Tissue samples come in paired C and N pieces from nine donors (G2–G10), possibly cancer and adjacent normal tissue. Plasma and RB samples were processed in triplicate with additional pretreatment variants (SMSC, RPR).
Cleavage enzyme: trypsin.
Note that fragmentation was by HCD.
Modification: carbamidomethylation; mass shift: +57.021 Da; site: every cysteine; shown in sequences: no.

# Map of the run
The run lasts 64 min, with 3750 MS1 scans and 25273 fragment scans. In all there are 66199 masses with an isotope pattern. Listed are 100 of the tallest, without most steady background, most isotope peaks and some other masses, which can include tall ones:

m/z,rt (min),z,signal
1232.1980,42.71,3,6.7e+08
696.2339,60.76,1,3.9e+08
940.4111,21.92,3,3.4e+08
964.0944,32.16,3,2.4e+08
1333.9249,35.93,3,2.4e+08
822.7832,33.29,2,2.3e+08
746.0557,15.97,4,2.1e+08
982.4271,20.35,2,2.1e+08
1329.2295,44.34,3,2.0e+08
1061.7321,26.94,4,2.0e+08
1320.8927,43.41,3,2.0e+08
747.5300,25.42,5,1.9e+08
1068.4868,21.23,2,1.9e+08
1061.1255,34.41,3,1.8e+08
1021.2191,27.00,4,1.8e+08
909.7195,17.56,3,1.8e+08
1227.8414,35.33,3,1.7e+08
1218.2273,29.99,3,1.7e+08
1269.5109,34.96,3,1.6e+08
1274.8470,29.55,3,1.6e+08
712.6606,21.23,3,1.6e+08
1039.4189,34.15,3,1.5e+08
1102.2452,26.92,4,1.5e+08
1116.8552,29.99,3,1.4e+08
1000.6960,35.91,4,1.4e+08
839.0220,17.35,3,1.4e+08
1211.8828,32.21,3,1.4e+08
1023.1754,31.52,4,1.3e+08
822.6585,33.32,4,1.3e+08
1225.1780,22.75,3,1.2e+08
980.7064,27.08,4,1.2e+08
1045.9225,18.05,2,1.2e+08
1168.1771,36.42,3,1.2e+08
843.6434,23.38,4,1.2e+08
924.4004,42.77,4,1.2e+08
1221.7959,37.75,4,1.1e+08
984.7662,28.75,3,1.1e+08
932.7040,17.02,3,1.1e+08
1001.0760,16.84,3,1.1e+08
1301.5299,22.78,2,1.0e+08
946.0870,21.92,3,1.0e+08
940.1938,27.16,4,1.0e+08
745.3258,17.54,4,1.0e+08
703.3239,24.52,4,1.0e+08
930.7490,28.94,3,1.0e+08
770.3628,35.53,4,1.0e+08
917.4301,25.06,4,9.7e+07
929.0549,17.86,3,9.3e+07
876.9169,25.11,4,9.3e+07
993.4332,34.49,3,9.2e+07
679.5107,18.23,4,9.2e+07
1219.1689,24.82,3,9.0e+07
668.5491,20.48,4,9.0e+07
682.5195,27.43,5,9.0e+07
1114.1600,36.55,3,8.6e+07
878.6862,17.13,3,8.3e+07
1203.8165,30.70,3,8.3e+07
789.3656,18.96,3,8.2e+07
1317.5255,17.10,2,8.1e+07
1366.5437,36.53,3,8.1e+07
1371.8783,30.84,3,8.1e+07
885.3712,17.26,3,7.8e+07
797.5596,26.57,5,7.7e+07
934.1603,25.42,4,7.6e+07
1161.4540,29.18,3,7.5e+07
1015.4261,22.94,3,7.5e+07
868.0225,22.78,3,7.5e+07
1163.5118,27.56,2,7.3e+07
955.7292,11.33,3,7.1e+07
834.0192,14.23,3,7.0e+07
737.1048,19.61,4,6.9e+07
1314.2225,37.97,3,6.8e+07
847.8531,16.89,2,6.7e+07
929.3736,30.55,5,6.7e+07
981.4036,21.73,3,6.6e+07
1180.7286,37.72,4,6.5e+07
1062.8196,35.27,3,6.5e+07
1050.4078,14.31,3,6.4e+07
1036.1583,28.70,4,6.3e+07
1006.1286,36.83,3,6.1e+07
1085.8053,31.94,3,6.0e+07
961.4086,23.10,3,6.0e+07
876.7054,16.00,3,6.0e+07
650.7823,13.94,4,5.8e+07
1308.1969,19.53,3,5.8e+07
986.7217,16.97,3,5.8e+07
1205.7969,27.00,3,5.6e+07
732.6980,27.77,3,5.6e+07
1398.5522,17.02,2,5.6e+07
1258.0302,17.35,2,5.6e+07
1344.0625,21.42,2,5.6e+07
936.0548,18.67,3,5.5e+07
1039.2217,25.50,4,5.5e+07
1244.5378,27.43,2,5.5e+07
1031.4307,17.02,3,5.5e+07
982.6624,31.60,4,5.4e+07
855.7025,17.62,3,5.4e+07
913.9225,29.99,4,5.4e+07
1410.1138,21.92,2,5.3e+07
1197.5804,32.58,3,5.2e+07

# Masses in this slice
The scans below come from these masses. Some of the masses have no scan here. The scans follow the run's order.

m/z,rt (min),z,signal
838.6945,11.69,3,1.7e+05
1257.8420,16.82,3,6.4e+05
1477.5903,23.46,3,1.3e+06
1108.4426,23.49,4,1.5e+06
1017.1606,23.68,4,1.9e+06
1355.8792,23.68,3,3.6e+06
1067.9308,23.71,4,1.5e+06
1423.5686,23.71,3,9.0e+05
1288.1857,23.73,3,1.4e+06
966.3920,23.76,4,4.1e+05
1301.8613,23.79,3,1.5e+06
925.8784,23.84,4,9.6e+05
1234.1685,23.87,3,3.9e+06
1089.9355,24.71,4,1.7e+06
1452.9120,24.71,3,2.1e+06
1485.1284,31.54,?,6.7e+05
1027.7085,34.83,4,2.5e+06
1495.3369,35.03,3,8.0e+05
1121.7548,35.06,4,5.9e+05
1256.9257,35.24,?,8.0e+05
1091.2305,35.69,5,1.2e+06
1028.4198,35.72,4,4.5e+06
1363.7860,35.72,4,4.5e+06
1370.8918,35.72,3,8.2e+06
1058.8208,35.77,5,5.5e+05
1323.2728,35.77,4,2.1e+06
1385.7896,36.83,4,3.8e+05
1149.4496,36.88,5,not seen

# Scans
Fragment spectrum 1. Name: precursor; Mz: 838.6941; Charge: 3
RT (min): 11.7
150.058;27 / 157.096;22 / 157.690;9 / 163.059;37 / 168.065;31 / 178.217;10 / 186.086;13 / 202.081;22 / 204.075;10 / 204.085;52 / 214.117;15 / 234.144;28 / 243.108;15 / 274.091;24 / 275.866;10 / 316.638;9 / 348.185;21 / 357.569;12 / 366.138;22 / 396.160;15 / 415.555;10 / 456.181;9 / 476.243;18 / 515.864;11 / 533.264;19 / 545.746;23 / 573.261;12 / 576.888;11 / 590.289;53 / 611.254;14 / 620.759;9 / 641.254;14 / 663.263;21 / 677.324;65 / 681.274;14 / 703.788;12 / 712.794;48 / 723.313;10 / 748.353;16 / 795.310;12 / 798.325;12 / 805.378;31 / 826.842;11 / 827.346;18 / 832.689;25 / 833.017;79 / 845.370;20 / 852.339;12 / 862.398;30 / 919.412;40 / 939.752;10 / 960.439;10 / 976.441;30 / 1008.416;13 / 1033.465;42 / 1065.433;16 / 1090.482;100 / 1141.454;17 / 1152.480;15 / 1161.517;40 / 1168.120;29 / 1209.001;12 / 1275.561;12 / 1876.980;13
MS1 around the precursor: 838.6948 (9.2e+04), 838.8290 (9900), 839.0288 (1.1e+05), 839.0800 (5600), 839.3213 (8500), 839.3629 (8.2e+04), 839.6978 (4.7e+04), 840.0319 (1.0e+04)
Candidate peptides:
#1 VGGSGGGGHGGGGGGGSSNAGGGGGGASGGGANSK, probability 99%
Fragment matches:
1090.482,y15
833.017,precursor-NH3^3
677.324,y8
590.289,y7
712.794,b20^2
1033.465,y14
1161.517,y16
919.412,y12
805.378,y10
862.398,y11
976.441,y13
234.144,y2
832.689,precursor-H2O^3
545.746,y15^2
157.096,b2
202.081,int. SN
348.185,y3
845.370,y11-NH3
533.264,y6
827.346,b24^2 M+1
476.243,y5
748.353,y9
1065.433,b16
243.108,int. NAG
1152.480,b17
214.117,b3
611.254,b18-H2O^2
186.086,int. NA
1008.416,b15
703.788,b20-H2O^2
798.325,b23^2
573.261,y7-NH3
1275.561,y17
826.842,b24^2
723.313,b10

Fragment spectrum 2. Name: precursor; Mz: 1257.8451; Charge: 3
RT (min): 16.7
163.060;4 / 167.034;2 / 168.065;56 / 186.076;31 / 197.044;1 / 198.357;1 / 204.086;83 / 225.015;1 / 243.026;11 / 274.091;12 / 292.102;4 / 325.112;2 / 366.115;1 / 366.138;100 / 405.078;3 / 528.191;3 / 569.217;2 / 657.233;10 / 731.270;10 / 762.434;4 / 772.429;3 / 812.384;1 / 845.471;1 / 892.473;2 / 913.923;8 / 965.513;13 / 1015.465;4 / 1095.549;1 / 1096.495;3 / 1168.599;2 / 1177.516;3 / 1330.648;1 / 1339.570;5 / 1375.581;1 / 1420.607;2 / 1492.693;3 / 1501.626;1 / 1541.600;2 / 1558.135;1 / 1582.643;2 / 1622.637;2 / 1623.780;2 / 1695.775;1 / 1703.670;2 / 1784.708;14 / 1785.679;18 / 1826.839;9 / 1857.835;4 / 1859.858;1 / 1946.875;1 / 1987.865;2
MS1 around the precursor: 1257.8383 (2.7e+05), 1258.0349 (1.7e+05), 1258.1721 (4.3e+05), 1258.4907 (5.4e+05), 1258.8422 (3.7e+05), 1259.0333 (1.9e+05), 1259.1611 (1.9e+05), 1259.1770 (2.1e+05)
Candidate peptides: no confident match

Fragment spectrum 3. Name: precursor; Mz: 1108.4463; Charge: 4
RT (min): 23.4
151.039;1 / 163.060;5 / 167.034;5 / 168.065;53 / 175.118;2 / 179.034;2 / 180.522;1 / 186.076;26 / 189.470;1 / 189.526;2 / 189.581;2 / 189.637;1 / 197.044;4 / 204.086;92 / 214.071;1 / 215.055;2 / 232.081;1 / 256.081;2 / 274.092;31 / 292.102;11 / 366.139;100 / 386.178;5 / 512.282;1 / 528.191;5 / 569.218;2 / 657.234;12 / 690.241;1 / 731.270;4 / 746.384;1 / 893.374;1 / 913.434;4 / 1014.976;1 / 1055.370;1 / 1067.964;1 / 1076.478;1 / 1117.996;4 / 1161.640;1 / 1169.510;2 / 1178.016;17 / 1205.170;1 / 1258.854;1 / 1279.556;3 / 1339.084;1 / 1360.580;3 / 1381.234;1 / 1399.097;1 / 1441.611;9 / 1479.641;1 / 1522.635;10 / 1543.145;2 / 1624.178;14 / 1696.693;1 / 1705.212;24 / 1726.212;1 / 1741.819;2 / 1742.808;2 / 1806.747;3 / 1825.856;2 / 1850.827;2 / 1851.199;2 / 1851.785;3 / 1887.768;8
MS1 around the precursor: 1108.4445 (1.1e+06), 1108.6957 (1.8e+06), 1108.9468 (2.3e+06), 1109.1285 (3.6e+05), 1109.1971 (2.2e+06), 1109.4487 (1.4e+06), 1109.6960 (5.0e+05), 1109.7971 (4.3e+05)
Candidate peptides: unknown

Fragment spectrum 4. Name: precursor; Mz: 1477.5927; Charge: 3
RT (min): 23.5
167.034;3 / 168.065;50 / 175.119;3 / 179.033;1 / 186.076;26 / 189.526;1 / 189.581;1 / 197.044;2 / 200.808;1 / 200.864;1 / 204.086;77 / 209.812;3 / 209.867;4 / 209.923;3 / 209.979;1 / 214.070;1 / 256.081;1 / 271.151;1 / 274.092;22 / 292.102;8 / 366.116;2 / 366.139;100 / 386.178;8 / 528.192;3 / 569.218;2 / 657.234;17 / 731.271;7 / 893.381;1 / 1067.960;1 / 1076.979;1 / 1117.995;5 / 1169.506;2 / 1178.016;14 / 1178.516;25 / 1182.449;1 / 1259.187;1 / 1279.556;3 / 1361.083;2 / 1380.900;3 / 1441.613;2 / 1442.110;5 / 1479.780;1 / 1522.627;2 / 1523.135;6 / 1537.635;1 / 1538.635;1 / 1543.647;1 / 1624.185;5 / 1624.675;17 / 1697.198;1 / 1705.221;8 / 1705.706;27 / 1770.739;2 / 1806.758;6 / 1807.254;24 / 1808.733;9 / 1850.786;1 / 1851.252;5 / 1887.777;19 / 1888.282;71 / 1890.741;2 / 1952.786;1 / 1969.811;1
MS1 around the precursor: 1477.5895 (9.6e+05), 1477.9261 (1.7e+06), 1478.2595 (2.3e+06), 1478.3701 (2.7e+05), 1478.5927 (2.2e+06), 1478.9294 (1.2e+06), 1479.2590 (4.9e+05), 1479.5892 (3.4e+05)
Candidate peptides:
#1 RNDAGSYECEIQNPASAN(+2278.81)R, probability 90%
Fragment matches:
366.139,ox HexHexNAc
204.086,ox HexNAc
168.065,ox HexNAc-2H2O
1705.706,b15
186.076,ox HexNAc-H2O
1178.516,Y1^2 M+1
274.092,ox NeuAc-H2O
657.234,ox HexHexNAcNeuAc
1178.016,Y1^2
292.102,ox NeuAc
386.178,b3
1523.135,Y5^2 M+1
1442.110,Y4^2 M+1
528.192,ox Hex2HexNAc
175.119,y1
1279.556,Y2^2
1441.613,Y4^2
1522.627,Y5^2
893.381,b8
1538.635,b13 M+1
271.151,b2
1537.635,b13
1182.449,b10

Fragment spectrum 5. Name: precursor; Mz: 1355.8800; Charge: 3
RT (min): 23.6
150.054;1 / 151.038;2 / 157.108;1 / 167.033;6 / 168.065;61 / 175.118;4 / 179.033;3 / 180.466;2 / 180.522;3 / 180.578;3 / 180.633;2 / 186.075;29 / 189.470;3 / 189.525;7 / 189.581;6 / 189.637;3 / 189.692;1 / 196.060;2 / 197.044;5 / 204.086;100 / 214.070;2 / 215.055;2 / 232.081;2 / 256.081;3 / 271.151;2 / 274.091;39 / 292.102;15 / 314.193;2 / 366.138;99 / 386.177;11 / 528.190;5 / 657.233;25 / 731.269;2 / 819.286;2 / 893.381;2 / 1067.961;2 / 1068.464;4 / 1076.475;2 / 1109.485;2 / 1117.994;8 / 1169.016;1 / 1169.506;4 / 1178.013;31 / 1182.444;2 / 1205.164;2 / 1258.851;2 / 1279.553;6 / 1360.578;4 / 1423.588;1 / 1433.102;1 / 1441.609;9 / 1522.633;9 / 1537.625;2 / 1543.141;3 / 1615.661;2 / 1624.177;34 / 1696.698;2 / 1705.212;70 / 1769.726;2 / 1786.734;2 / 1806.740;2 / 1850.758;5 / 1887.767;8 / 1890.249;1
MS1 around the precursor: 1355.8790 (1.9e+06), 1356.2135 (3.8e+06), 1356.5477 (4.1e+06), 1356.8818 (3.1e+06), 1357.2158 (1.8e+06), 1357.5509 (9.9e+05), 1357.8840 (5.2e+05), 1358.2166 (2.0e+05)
Candidate peptides:
#1 RNDAGSYECEIQNPASAN(+1913.68)R, probability 90%
Fragment matches:
204.086,ox HexNAc
366.138,ox HexHexNAc
168.065,ox HexNAc-2H2O
274.091,ox NeuAc-H2O
1178.013,Y1^2
186.075,ox HexNAc-H2O
657.233,ox HexHexNAcNeuAc
292.102,ox NeuAc
386.177,b3
1522.633,Y5^2
1441.609,Y4^2
1279.553,Y2^2
528.190,ox Hex2HexNAc
175.118,y1
1360.578,Y3^2
1076.475,Y0^2
893.381,b8
1537.625,b13
1182.444,b10
271.151,b2
157.108,y1-H2O
1423.588,b12

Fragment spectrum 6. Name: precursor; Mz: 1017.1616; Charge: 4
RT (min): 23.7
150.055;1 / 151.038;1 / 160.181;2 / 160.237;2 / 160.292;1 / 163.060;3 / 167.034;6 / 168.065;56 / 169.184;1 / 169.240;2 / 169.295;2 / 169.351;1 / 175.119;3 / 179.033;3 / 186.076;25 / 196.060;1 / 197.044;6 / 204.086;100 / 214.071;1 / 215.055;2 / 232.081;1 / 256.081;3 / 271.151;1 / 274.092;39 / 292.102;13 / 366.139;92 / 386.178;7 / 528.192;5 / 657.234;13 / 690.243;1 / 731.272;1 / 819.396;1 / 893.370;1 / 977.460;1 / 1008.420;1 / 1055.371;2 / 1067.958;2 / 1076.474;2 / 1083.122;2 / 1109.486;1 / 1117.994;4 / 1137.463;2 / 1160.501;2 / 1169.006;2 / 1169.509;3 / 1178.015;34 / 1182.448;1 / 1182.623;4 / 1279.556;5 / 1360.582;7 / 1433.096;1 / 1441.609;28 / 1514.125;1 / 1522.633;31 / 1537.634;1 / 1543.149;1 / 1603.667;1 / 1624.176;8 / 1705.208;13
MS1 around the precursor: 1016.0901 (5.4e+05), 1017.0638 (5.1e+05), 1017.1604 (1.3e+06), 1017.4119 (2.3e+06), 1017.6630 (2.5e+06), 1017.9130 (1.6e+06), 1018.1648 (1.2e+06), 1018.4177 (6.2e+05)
Candidate peptides:
#1 RNDAGSYECEIQNPASAN(+1913.68)R, probability 90%
Fragment matches:
204.086,ox HexNAc
366.139,ox HexHexNAc
168.065,ox HexNAc-2H2O
274.092,ox NeuAc-H2O
1178.015,Y1^2
1522.633,Y5^2
1441.609,Y4^2
186.076,ox HexNAc-H2O
292.102,ox NeuAc
657.234,ox HexHexNAcNeuAc
1360.582,Y3^2
386.178,b3
1279.556,Y2^2
528.192,ox Hex2HexNAc
175.119,y1
1076.474,Y0^2
1182.448,b10
1537.634,b13
893.370,b8
271.151,b2

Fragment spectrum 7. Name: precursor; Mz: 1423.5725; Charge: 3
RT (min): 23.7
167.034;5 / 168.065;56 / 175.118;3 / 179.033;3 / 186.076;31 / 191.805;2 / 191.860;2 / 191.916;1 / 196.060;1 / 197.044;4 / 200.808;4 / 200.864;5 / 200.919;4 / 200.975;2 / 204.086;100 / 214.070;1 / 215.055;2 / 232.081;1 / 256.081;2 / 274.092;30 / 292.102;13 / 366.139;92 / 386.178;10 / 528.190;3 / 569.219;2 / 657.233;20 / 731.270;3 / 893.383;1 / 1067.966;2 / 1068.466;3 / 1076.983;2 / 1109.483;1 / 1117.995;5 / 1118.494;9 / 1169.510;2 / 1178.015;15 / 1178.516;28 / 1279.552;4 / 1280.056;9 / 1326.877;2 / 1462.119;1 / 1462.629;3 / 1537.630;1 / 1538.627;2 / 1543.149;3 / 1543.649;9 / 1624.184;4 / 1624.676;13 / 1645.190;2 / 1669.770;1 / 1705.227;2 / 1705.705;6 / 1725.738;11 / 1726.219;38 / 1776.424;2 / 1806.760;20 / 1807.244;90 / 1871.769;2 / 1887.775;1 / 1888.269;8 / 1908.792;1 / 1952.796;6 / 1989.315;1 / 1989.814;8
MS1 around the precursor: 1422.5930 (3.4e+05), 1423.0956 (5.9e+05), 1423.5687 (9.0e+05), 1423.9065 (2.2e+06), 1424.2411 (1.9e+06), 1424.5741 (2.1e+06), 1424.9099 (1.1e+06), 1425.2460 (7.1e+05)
Candidate peptides:
#1 RNDAGSYECEIQNPASAN(+2116.76)R, probability 90%
Fragment matches:
204.086,ox HexNAc
366.139,ox HexHexNAc
168.065,ox HexNAc-2H2O
186.076,ox HexNAc-H2O
274.092,ox NeuAc-H2O
1178.516,Y1^2 M+1
657.233,ox HexHexNAcNeuAc
1178.015,Y1^2
292.102,ox NeuAc
386.178,b3
1280.056,Y2^2 M+1
1705.705,b15
1279.552,Y2^2
528.190,ox Hex2HexNAc
175.118,y1
1538.627,b13 M+1
1537.630,b13

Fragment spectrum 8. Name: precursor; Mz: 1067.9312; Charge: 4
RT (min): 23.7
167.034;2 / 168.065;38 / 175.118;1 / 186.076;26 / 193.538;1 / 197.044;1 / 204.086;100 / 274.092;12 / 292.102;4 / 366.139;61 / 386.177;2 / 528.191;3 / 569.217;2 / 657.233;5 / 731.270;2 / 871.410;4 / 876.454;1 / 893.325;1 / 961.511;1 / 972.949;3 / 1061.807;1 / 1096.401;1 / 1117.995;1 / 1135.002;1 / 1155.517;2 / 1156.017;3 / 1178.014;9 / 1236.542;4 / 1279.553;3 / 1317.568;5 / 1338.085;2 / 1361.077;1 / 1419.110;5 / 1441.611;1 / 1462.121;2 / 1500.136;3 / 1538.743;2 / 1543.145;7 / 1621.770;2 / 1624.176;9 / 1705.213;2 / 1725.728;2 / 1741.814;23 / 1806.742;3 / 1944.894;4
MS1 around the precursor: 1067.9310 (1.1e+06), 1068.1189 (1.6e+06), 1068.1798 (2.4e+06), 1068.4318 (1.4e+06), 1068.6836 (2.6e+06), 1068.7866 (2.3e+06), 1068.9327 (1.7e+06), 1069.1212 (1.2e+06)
Candidate peptides: no reliable match

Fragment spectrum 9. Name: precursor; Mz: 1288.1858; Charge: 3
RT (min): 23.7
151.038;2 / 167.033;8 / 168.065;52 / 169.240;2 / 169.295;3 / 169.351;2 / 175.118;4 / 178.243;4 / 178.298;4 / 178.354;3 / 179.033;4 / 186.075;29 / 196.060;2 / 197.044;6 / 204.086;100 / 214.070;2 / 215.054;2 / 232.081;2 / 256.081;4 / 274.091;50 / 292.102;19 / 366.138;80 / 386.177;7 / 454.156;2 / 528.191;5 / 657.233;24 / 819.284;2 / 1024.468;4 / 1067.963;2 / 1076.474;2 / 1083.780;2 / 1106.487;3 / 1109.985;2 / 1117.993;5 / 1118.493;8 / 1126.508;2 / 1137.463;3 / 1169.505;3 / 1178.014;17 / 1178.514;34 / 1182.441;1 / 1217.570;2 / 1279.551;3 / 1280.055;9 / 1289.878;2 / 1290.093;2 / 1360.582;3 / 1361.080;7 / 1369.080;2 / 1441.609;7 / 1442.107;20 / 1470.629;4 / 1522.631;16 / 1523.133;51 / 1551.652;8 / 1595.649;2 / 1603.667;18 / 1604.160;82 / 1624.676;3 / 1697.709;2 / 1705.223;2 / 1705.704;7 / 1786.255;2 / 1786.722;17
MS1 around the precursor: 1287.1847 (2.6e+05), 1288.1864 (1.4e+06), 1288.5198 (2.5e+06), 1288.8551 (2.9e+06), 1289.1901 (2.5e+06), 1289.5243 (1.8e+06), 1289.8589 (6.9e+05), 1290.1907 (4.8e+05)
Candidate peptides:
#1 RNDAGSYECEIQNPASAN(+1710.60)R, probability 90%
Fragment matches:
204.086,ox HexNAc
366.138,ox HexHexNAc
168.065,ox HexNAc-2H2O
1523.133,Y5^2 M+1
274.091,ox NeuAc-H2O
1178.514,Y1^2 M+1
186.075,ox HexNAc-H2O
657.233,ox HexHexNAcNeuAc
1442.107,Y4^2 M+1
292.102,ox NeuAc
1178.014,Y1^2
1522.631,Y5^2
1280.055,Y2^2 M+1
1705.704,b15
1441.609,Y4^2
386.177,b3
1361.080,Y3^2 M+1
528.191,ox Hex2HexNAc
175.118,y1
1279.551,Y2^2
1360.582,Y3^2
1076.474,Y0^2
1182.441,b10

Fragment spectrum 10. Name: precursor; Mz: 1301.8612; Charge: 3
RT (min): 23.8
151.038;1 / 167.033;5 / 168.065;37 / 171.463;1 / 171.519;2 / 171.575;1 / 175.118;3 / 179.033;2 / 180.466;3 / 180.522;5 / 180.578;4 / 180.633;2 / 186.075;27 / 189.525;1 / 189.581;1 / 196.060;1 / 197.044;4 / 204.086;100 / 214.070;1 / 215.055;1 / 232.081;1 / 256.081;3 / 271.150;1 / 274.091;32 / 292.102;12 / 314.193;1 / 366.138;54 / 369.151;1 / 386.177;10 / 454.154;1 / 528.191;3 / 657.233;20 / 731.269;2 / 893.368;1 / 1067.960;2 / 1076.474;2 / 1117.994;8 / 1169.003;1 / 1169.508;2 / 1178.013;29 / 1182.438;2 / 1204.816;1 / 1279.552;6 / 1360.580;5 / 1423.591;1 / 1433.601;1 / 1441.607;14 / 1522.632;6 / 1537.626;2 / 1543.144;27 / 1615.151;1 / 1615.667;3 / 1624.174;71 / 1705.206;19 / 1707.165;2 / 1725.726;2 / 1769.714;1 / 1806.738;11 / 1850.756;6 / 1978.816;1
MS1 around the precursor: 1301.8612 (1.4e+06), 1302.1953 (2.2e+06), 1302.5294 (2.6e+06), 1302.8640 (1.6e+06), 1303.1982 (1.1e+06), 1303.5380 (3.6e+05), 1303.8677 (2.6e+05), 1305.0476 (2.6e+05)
Candidate peptides:
#1 RNDAGSYECEIQNPASAN(+1751.62)R, probability 90%
Fragment matches:
204.086,ox HexNAc
366.138,ox HexHexNAc
168.065,ox HexNAc-2H2O
274.091,ox NeuAc-H2O
1178.013,Y1^2
186.075,ox HexNAc-H2O
657.233,ox HexHexNAcNeuAc
1441.607,Y4^2
292.102,ox NeuAc
386.177,b3
1279.552,Y2^2
1522.632,Y5^2
1360.580,Y3^2
528.191,ox Hex2HexNAc
175.118,y1
1076.474,Y0^2
1537.626,b13
1182.438,b10
893.368,b8
369.151,b3-NH3
271.150,b2
1423.591,b12
1978.816,y18-NH3

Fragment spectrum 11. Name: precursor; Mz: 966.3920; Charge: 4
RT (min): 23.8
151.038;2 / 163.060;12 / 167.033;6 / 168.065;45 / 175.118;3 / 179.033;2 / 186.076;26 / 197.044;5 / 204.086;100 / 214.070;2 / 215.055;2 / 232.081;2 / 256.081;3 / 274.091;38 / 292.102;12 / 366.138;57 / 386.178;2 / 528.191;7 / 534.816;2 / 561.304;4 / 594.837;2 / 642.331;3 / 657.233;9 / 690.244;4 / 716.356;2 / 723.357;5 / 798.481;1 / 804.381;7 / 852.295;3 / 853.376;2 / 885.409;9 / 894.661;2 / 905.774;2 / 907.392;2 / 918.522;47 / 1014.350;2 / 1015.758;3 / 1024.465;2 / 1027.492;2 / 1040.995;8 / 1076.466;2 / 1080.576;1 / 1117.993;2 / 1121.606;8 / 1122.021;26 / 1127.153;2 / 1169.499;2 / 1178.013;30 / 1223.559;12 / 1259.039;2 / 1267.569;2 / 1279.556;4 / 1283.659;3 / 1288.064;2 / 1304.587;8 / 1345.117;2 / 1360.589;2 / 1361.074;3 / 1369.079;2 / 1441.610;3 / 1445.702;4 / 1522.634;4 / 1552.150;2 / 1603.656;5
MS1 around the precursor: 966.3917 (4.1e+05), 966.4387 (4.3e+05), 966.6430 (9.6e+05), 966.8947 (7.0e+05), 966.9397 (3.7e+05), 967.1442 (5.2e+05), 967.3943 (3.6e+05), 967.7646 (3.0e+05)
Candidate peptides: no peptide assigned

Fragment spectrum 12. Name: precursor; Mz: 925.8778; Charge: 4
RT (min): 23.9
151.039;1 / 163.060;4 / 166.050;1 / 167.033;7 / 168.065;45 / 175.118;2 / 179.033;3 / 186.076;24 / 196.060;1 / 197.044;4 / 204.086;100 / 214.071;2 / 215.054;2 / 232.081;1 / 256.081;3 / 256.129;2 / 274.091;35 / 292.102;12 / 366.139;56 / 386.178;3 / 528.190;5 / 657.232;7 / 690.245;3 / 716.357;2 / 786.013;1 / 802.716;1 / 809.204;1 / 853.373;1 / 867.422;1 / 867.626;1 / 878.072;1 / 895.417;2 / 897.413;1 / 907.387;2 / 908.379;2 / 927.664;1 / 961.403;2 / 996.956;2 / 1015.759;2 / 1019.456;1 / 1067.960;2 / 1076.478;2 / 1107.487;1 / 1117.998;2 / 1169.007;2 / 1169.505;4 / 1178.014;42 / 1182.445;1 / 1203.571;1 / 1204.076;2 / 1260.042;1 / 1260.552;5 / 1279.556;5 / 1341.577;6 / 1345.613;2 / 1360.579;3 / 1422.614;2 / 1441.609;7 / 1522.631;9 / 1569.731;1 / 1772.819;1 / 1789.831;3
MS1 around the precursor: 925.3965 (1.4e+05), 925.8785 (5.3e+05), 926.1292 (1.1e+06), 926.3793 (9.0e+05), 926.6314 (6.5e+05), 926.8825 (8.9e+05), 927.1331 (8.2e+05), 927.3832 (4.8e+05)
Candidate peptides:
#1 RNDAGSYECEIQNPASAN(+1548.54)R, probability 90%
Fragment matches:
204.086,ox HexNAc
366.139,ox HexHexNAc
168.065,ox HexNAc-2H2O
1178.014,Y1^2
274.091,ox NeuAc-H2O
186.076,ox HexNAc-H2O
292.102,ox NeuAc
1522.631,Y5^2
657.232,ox HexHexNAcNeuAc
1441.609,Y4^2
528.190,ox Hex2HexNAc
1279.556,Y2^2
386.178,b3
1360.579,Y3^2
175.118,y1
1076.478,Y0^2
961.403,Y4^3
907.387,Y3^3
256.129,int. PAS
853.373,b15^2
1182.445,b10

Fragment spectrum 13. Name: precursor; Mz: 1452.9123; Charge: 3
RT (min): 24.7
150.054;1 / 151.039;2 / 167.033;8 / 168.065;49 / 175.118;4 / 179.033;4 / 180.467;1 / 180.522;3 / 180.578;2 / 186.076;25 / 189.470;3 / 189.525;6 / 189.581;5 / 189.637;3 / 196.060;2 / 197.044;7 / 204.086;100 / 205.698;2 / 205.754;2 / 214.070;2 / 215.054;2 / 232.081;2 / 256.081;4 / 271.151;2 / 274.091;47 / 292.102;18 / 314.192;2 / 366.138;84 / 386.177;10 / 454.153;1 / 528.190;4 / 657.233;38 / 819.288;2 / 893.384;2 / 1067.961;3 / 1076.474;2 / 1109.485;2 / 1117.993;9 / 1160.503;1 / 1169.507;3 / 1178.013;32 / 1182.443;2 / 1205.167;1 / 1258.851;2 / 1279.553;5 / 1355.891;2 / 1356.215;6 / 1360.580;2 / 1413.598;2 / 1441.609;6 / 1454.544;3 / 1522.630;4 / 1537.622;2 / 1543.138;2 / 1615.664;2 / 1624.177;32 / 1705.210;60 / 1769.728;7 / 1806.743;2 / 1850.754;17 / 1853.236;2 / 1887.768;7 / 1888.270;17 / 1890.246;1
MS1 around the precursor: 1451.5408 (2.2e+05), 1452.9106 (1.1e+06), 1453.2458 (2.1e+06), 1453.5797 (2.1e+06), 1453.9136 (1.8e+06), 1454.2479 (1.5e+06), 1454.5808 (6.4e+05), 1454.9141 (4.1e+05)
Candidate peptides:
#1 RNDAGSYECEIQNPASAN(+2204.77)R, probability 90%
Fragment matches:
204.086,ox HexNAc
366.138,ox HexHexNAc
168.065,ox HexNAc-2H2O
274.091,ox NeuAc-H2O
657.233,ox HexHexNAcNeuAc
1178.013,Y1^2
186.076,ox HexNAc-H2O
292.102,ox NeuAc
386.177,b3
1441.609,Y4^2
1279.553,Y2^2
1522.630,Y5^2
528.190,ox Hex2HexNAc
175.118,y1
1360.580,Y3^2
1537.622,b13
1076.474,Y0^2
1182.443,b10
271.151,b2

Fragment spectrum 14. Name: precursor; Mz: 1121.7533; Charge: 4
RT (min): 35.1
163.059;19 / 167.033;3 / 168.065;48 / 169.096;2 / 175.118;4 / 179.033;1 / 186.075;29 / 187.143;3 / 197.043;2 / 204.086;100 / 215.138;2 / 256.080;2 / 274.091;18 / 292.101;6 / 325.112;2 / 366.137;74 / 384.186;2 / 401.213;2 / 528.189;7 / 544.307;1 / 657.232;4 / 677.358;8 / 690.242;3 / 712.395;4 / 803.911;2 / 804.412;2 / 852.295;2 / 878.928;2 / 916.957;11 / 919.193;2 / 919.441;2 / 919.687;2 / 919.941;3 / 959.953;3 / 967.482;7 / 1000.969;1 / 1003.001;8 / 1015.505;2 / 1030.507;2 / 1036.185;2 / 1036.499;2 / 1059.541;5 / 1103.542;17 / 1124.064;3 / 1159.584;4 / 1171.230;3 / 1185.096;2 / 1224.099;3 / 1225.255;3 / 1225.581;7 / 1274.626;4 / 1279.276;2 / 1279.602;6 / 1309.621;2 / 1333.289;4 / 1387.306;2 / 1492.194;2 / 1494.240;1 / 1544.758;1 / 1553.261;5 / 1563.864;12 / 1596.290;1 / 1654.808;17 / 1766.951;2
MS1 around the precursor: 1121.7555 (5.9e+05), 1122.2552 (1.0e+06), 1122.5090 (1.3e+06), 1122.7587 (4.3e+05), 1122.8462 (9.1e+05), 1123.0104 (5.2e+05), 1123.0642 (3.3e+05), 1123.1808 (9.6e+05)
Candidate peptides:
#1 TLTNQTEAELATPEGIYERPVDYLPER plus an N-glycan near 1378 Da; its composition is open, probability 90%
Fragment matches:
204.086,ox HexNAc
366.137,ox HexHexNAc
168.065,ox HexNAc-2H2O
186.075,ox HexNAc-H2O
1654.808,Y1^2
1103.542,Y1^3
916.957,y15^2
677.358,y5
1003.001,y17^2
1225.581,Y3^3 M+1
528.189,ox Hex2HexNAc
967.482,y16^2
1279.602,Y4^3 M+1
1553.261,Y0^2
175.118,y1
1274.626,y22^2
1159.584,y20^2
1333.289,Y5^3
1171.230,Y2^3
1224.099,y21^2
1225.255,Y3^3
187.143,a2
1124.064,y19^2
919.941,Y3^4 M+3
919.687,Y3^4 M+2
1279.276,Y4^3
919.441,Y3^4 M+1
215.138,b2
804.412,y13^2 M+1
401.213,y3
919.193,Y3^4
384.186,y3-NH3
803.911,y13^2
1494.240,y26-NH3^2

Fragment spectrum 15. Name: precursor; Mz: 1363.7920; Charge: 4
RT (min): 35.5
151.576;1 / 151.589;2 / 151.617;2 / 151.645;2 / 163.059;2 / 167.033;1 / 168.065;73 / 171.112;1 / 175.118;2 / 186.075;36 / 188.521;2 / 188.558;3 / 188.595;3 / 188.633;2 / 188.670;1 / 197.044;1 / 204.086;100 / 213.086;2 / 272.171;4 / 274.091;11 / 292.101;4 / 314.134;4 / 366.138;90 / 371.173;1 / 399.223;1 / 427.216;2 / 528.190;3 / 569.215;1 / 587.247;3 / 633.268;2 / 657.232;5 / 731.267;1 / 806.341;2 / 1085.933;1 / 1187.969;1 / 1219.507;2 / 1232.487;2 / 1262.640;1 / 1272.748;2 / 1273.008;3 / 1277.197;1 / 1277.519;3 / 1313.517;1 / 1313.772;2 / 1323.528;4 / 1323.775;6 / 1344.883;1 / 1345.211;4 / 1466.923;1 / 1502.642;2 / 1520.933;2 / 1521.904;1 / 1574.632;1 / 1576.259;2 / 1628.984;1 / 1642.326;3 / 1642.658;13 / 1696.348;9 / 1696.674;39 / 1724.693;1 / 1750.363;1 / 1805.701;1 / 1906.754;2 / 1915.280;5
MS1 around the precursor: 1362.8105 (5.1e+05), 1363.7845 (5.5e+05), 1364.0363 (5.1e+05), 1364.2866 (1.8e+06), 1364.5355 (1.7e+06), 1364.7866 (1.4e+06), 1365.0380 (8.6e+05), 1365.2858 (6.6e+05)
Candidate peptides: no reliable match

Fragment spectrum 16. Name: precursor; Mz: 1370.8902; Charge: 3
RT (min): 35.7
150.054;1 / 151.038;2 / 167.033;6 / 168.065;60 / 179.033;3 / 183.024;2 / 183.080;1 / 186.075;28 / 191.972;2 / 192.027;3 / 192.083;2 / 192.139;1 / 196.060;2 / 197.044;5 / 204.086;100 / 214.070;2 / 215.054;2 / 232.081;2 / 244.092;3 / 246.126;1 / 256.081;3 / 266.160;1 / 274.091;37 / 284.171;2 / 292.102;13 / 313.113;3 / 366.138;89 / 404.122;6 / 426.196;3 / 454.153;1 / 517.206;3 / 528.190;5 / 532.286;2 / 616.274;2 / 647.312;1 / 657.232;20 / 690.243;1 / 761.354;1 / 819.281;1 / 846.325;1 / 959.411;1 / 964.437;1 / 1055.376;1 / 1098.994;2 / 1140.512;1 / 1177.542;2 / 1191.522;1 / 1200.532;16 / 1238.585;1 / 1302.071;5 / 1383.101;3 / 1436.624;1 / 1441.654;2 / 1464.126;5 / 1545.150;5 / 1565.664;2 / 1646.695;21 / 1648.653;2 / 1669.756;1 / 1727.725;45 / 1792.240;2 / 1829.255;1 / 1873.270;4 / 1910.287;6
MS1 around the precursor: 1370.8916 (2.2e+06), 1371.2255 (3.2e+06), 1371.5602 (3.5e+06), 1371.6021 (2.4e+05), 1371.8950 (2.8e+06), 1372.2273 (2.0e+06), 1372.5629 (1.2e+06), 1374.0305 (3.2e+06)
Candidate peptides:
#1 DQCIVDDITYNVN(+1913.68)DTFHK, probability 90%
Fragment matches:
204.086,ox HexNAc
366.138,ox HexHexNAc
168.065,ox HexNAc-2H2O
274.091,ox NeuAc-H2O
186.075,ox HexNAc-H2O
657.232,ox HexHexNAcNeuAc
1200.532,Y1^2
292.102,ox NeuAc
404.122,b3
1302.071,Y2^2
528.190,ox Hex2HexNAc
1545.150,Y5^2
1464.126,Y4^2
1383.101,Y3^2
244.092,b2
517.206,b4
1098.994,Y0^2
532.286,y4
284.171,y2
616.274,b5
959.411,b8
846.325,b7
1238.585,y10
647.312,y5
1436.624,b12
266.160,y2-H2O
761.354,y6

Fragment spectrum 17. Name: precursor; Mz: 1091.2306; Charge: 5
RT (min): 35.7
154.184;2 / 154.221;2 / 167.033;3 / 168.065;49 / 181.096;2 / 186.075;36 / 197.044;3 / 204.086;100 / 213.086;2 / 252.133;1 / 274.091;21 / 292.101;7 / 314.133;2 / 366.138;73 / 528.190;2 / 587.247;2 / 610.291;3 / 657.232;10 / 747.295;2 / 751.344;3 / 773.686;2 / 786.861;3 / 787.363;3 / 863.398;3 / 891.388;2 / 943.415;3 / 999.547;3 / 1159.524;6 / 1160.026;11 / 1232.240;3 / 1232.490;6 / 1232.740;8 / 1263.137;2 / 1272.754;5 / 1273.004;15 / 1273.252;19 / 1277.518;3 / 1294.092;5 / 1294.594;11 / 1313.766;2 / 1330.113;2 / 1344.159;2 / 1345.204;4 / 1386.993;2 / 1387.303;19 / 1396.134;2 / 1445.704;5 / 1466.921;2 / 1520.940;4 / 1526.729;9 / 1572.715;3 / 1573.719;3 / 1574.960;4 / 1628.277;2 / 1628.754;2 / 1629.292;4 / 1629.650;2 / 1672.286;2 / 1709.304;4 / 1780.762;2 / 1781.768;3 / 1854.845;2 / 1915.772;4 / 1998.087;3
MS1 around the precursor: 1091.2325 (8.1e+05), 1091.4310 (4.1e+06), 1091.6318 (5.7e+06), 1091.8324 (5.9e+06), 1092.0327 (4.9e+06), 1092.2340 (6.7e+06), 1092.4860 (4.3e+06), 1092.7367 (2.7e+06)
Candidate peptides: unassigned

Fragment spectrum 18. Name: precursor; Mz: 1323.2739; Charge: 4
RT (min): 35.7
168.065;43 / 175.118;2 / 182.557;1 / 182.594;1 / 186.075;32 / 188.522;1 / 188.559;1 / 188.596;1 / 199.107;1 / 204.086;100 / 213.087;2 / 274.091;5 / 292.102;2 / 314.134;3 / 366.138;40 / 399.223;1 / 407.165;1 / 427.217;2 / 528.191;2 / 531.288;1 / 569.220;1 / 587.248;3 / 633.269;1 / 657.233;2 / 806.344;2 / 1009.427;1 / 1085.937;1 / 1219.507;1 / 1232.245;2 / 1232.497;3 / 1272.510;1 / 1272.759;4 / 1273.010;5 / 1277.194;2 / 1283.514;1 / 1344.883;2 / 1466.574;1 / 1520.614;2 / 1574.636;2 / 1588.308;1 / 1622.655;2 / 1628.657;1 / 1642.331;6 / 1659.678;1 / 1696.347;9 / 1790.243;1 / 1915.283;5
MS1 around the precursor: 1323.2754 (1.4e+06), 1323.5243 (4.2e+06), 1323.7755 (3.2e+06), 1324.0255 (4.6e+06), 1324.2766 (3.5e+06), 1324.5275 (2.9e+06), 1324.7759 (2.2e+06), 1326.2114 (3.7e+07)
Candidate peptides:
#1 TPDLCPIFCDYYNPPHECEWHYEPCGNR with an N-glycan of about 1664 Da, composition not settled, probability 90%
Fragment matches:
204.086,ox HexNAc
168.065,ox HexNAc-2H2O
366.138,ox HexHexNAc
186.075,ox HexNAc-H2O
1915.283,Y1^2
314.134,b3
587.248,b5
528.191,ox Hex2HexNAc
427.217,b4
1344.883,Y2^3
213.087,int. PD
1520.614,y23^2
175.118,y1
1277.194,Y1^3
399.223,a4
1219.507,b10
1659.678,b13
633.269,int. PIFCD
199.107,b2

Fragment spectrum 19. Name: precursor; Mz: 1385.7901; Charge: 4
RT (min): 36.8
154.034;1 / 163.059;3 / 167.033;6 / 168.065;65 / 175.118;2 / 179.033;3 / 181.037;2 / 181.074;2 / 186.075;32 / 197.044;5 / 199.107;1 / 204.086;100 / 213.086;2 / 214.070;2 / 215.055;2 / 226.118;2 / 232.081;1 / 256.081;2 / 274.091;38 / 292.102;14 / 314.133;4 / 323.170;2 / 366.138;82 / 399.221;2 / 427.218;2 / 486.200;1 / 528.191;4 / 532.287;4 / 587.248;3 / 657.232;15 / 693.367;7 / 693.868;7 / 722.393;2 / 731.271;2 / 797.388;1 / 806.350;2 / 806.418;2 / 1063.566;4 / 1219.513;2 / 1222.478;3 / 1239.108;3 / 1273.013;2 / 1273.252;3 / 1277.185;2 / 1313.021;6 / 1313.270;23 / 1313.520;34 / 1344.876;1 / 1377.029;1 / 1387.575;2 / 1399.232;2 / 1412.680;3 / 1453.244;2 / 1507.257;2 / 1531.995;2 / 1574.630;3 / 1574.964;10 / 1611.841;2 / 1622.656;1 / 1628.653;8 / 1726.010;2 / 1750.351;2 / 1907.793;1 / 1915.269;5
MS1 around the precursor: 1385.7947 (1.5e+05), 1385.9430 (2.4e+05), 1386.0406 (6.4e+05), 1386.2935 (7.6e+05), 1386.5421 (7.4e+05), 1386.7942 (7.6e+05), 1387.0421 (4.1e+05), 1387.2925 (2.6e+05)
Candidate peptides:
#1 TPDLCPIFCDYYNPPHECEWHYEPCGN(+1913.68)R, probability 90%
Fragment matches:
204.086,ox HexNAc
366.138,ox HexHexNAc
168.065,ox HexNAc-2H2O
274.091,ox NeuAc-H2O
186.075,ox HexNAc-H2O
657.232,ox HexHexNAcNeuAc
292.102,ox NeuAc
1915.269,Y1^2
528.191,ox Hex2HexNAc
314.133,b3
587.248,b5
427.218,b4
213.086,int. PD
1277.185,Y1^3
175.118,y1
399.221,a4
1219.513,b10
1344.876,Y2^3
199.107,b2
797.388,b7
486.200,int. PDLC

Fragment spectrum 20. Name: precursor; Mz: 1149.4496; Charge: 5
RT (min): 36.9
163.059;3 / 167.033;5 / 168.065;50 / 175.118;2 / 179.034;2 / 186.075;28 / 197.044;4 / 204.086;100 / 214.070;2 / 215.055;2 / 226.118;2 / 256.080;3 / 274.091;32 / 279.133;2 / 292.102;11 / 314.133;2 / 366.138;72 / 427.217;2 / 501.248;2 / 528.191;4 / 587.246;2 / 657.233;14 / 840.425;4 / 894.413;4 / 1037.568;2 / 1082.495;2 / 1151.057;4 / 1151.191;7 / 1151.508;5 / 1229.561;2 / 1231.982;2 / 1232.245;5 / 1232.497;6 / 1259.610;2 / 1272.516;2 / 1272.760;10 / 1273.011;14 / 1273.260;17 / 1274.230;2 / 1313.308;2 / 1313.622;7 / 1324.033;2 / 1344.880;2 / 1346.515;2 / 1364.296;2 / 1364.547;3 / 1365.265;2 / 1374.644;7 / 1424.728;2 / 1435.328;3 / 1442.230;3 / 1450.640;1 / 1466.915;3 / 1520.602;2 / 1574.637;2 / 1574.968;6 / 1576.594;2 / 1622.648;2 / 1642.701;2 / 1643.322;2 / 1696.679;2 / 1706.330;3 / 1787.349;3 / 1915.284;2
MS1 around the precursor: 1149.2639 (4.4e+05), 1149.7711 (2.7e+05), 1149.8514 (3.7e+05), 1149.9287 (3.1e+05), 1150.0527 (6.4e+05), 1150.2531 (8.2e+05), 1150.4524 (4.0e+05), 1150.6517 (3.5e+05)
Candidate peptides: unassigned

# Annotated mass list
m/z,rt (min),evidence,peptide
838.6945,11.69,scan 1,VGGSGGGGHGGGGGGGSSNAGGGGGGASGGGANSK
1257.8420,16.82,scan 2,unlabelled
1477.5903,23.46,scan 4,RNDAGSYECEIQNPASAN(+2278.81)R
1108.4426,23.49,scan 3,unlabelled
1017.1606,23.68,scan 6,RNDAGSYECEIQNPASAN(+1913.68)R
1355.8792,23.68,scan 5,RNDAGSYECEIQNPASAN(+1913.68)R
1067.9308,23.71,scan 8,unlabelled
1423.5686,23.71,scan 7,RNDAGSYECEIQNPASAN(+2116.76)R
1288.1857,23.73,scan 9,RNDAGSYECEIQNPASAN(+1710.60)R
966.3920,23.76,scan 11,unlabelled
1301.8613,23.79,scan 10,RNDAGSYECEIQNPASAN(+1751.62)R
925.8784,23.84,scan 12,RNDAGSYECEIQNPASAN(+1548.54)R
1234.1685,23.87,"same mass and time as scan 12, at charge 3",RNDAGSYECEIQNPASAN(+1548.54)R
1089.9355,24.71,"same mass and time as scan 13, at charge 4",RNDAGSYECEIQNPASAN(+2204.77)R
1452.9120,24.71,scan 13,RNDAGSYECEIQNPASAN(+2204.77)R
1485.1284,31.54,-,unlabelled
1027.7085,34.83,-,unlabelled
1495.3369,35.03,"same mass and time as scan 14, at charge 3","TLTNQTEAELATPEGIYERPVDYLPER with an N-glycan of about 1378 Da, composition not settled"
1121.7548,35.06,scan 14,"TLTNQTEAELATPEGIYERPVDYLPER, glycosylated (about 1378 Da of glycan, composition uncertain)"
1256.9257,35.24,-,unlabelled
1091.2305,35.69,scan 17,unlabelled
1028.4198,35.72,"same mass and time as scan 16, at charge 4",DQCIVDDITYNVN(+1913.68)DTFHK
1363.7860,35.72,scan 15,unlabelled
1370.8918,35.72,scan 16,DQCIVDDITYNVN(+1913.68)DTFHK
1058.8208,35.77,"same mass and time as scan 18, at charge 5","TPDLCPIFCDYYNPPHECEWHYEPCGNR with an N-glycan of about 1664 Da, composition not settled"
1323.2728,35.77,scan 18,TPDLCPIFCDYYNPPHECEWHYEPCGNR plus an N-glycan near 1664 Da; its composition is open
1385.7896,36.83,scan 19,TPDLCPIFCDYYNPPHECEWHYEPCGN(+1913.68)R
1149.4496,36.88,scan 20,unlabelled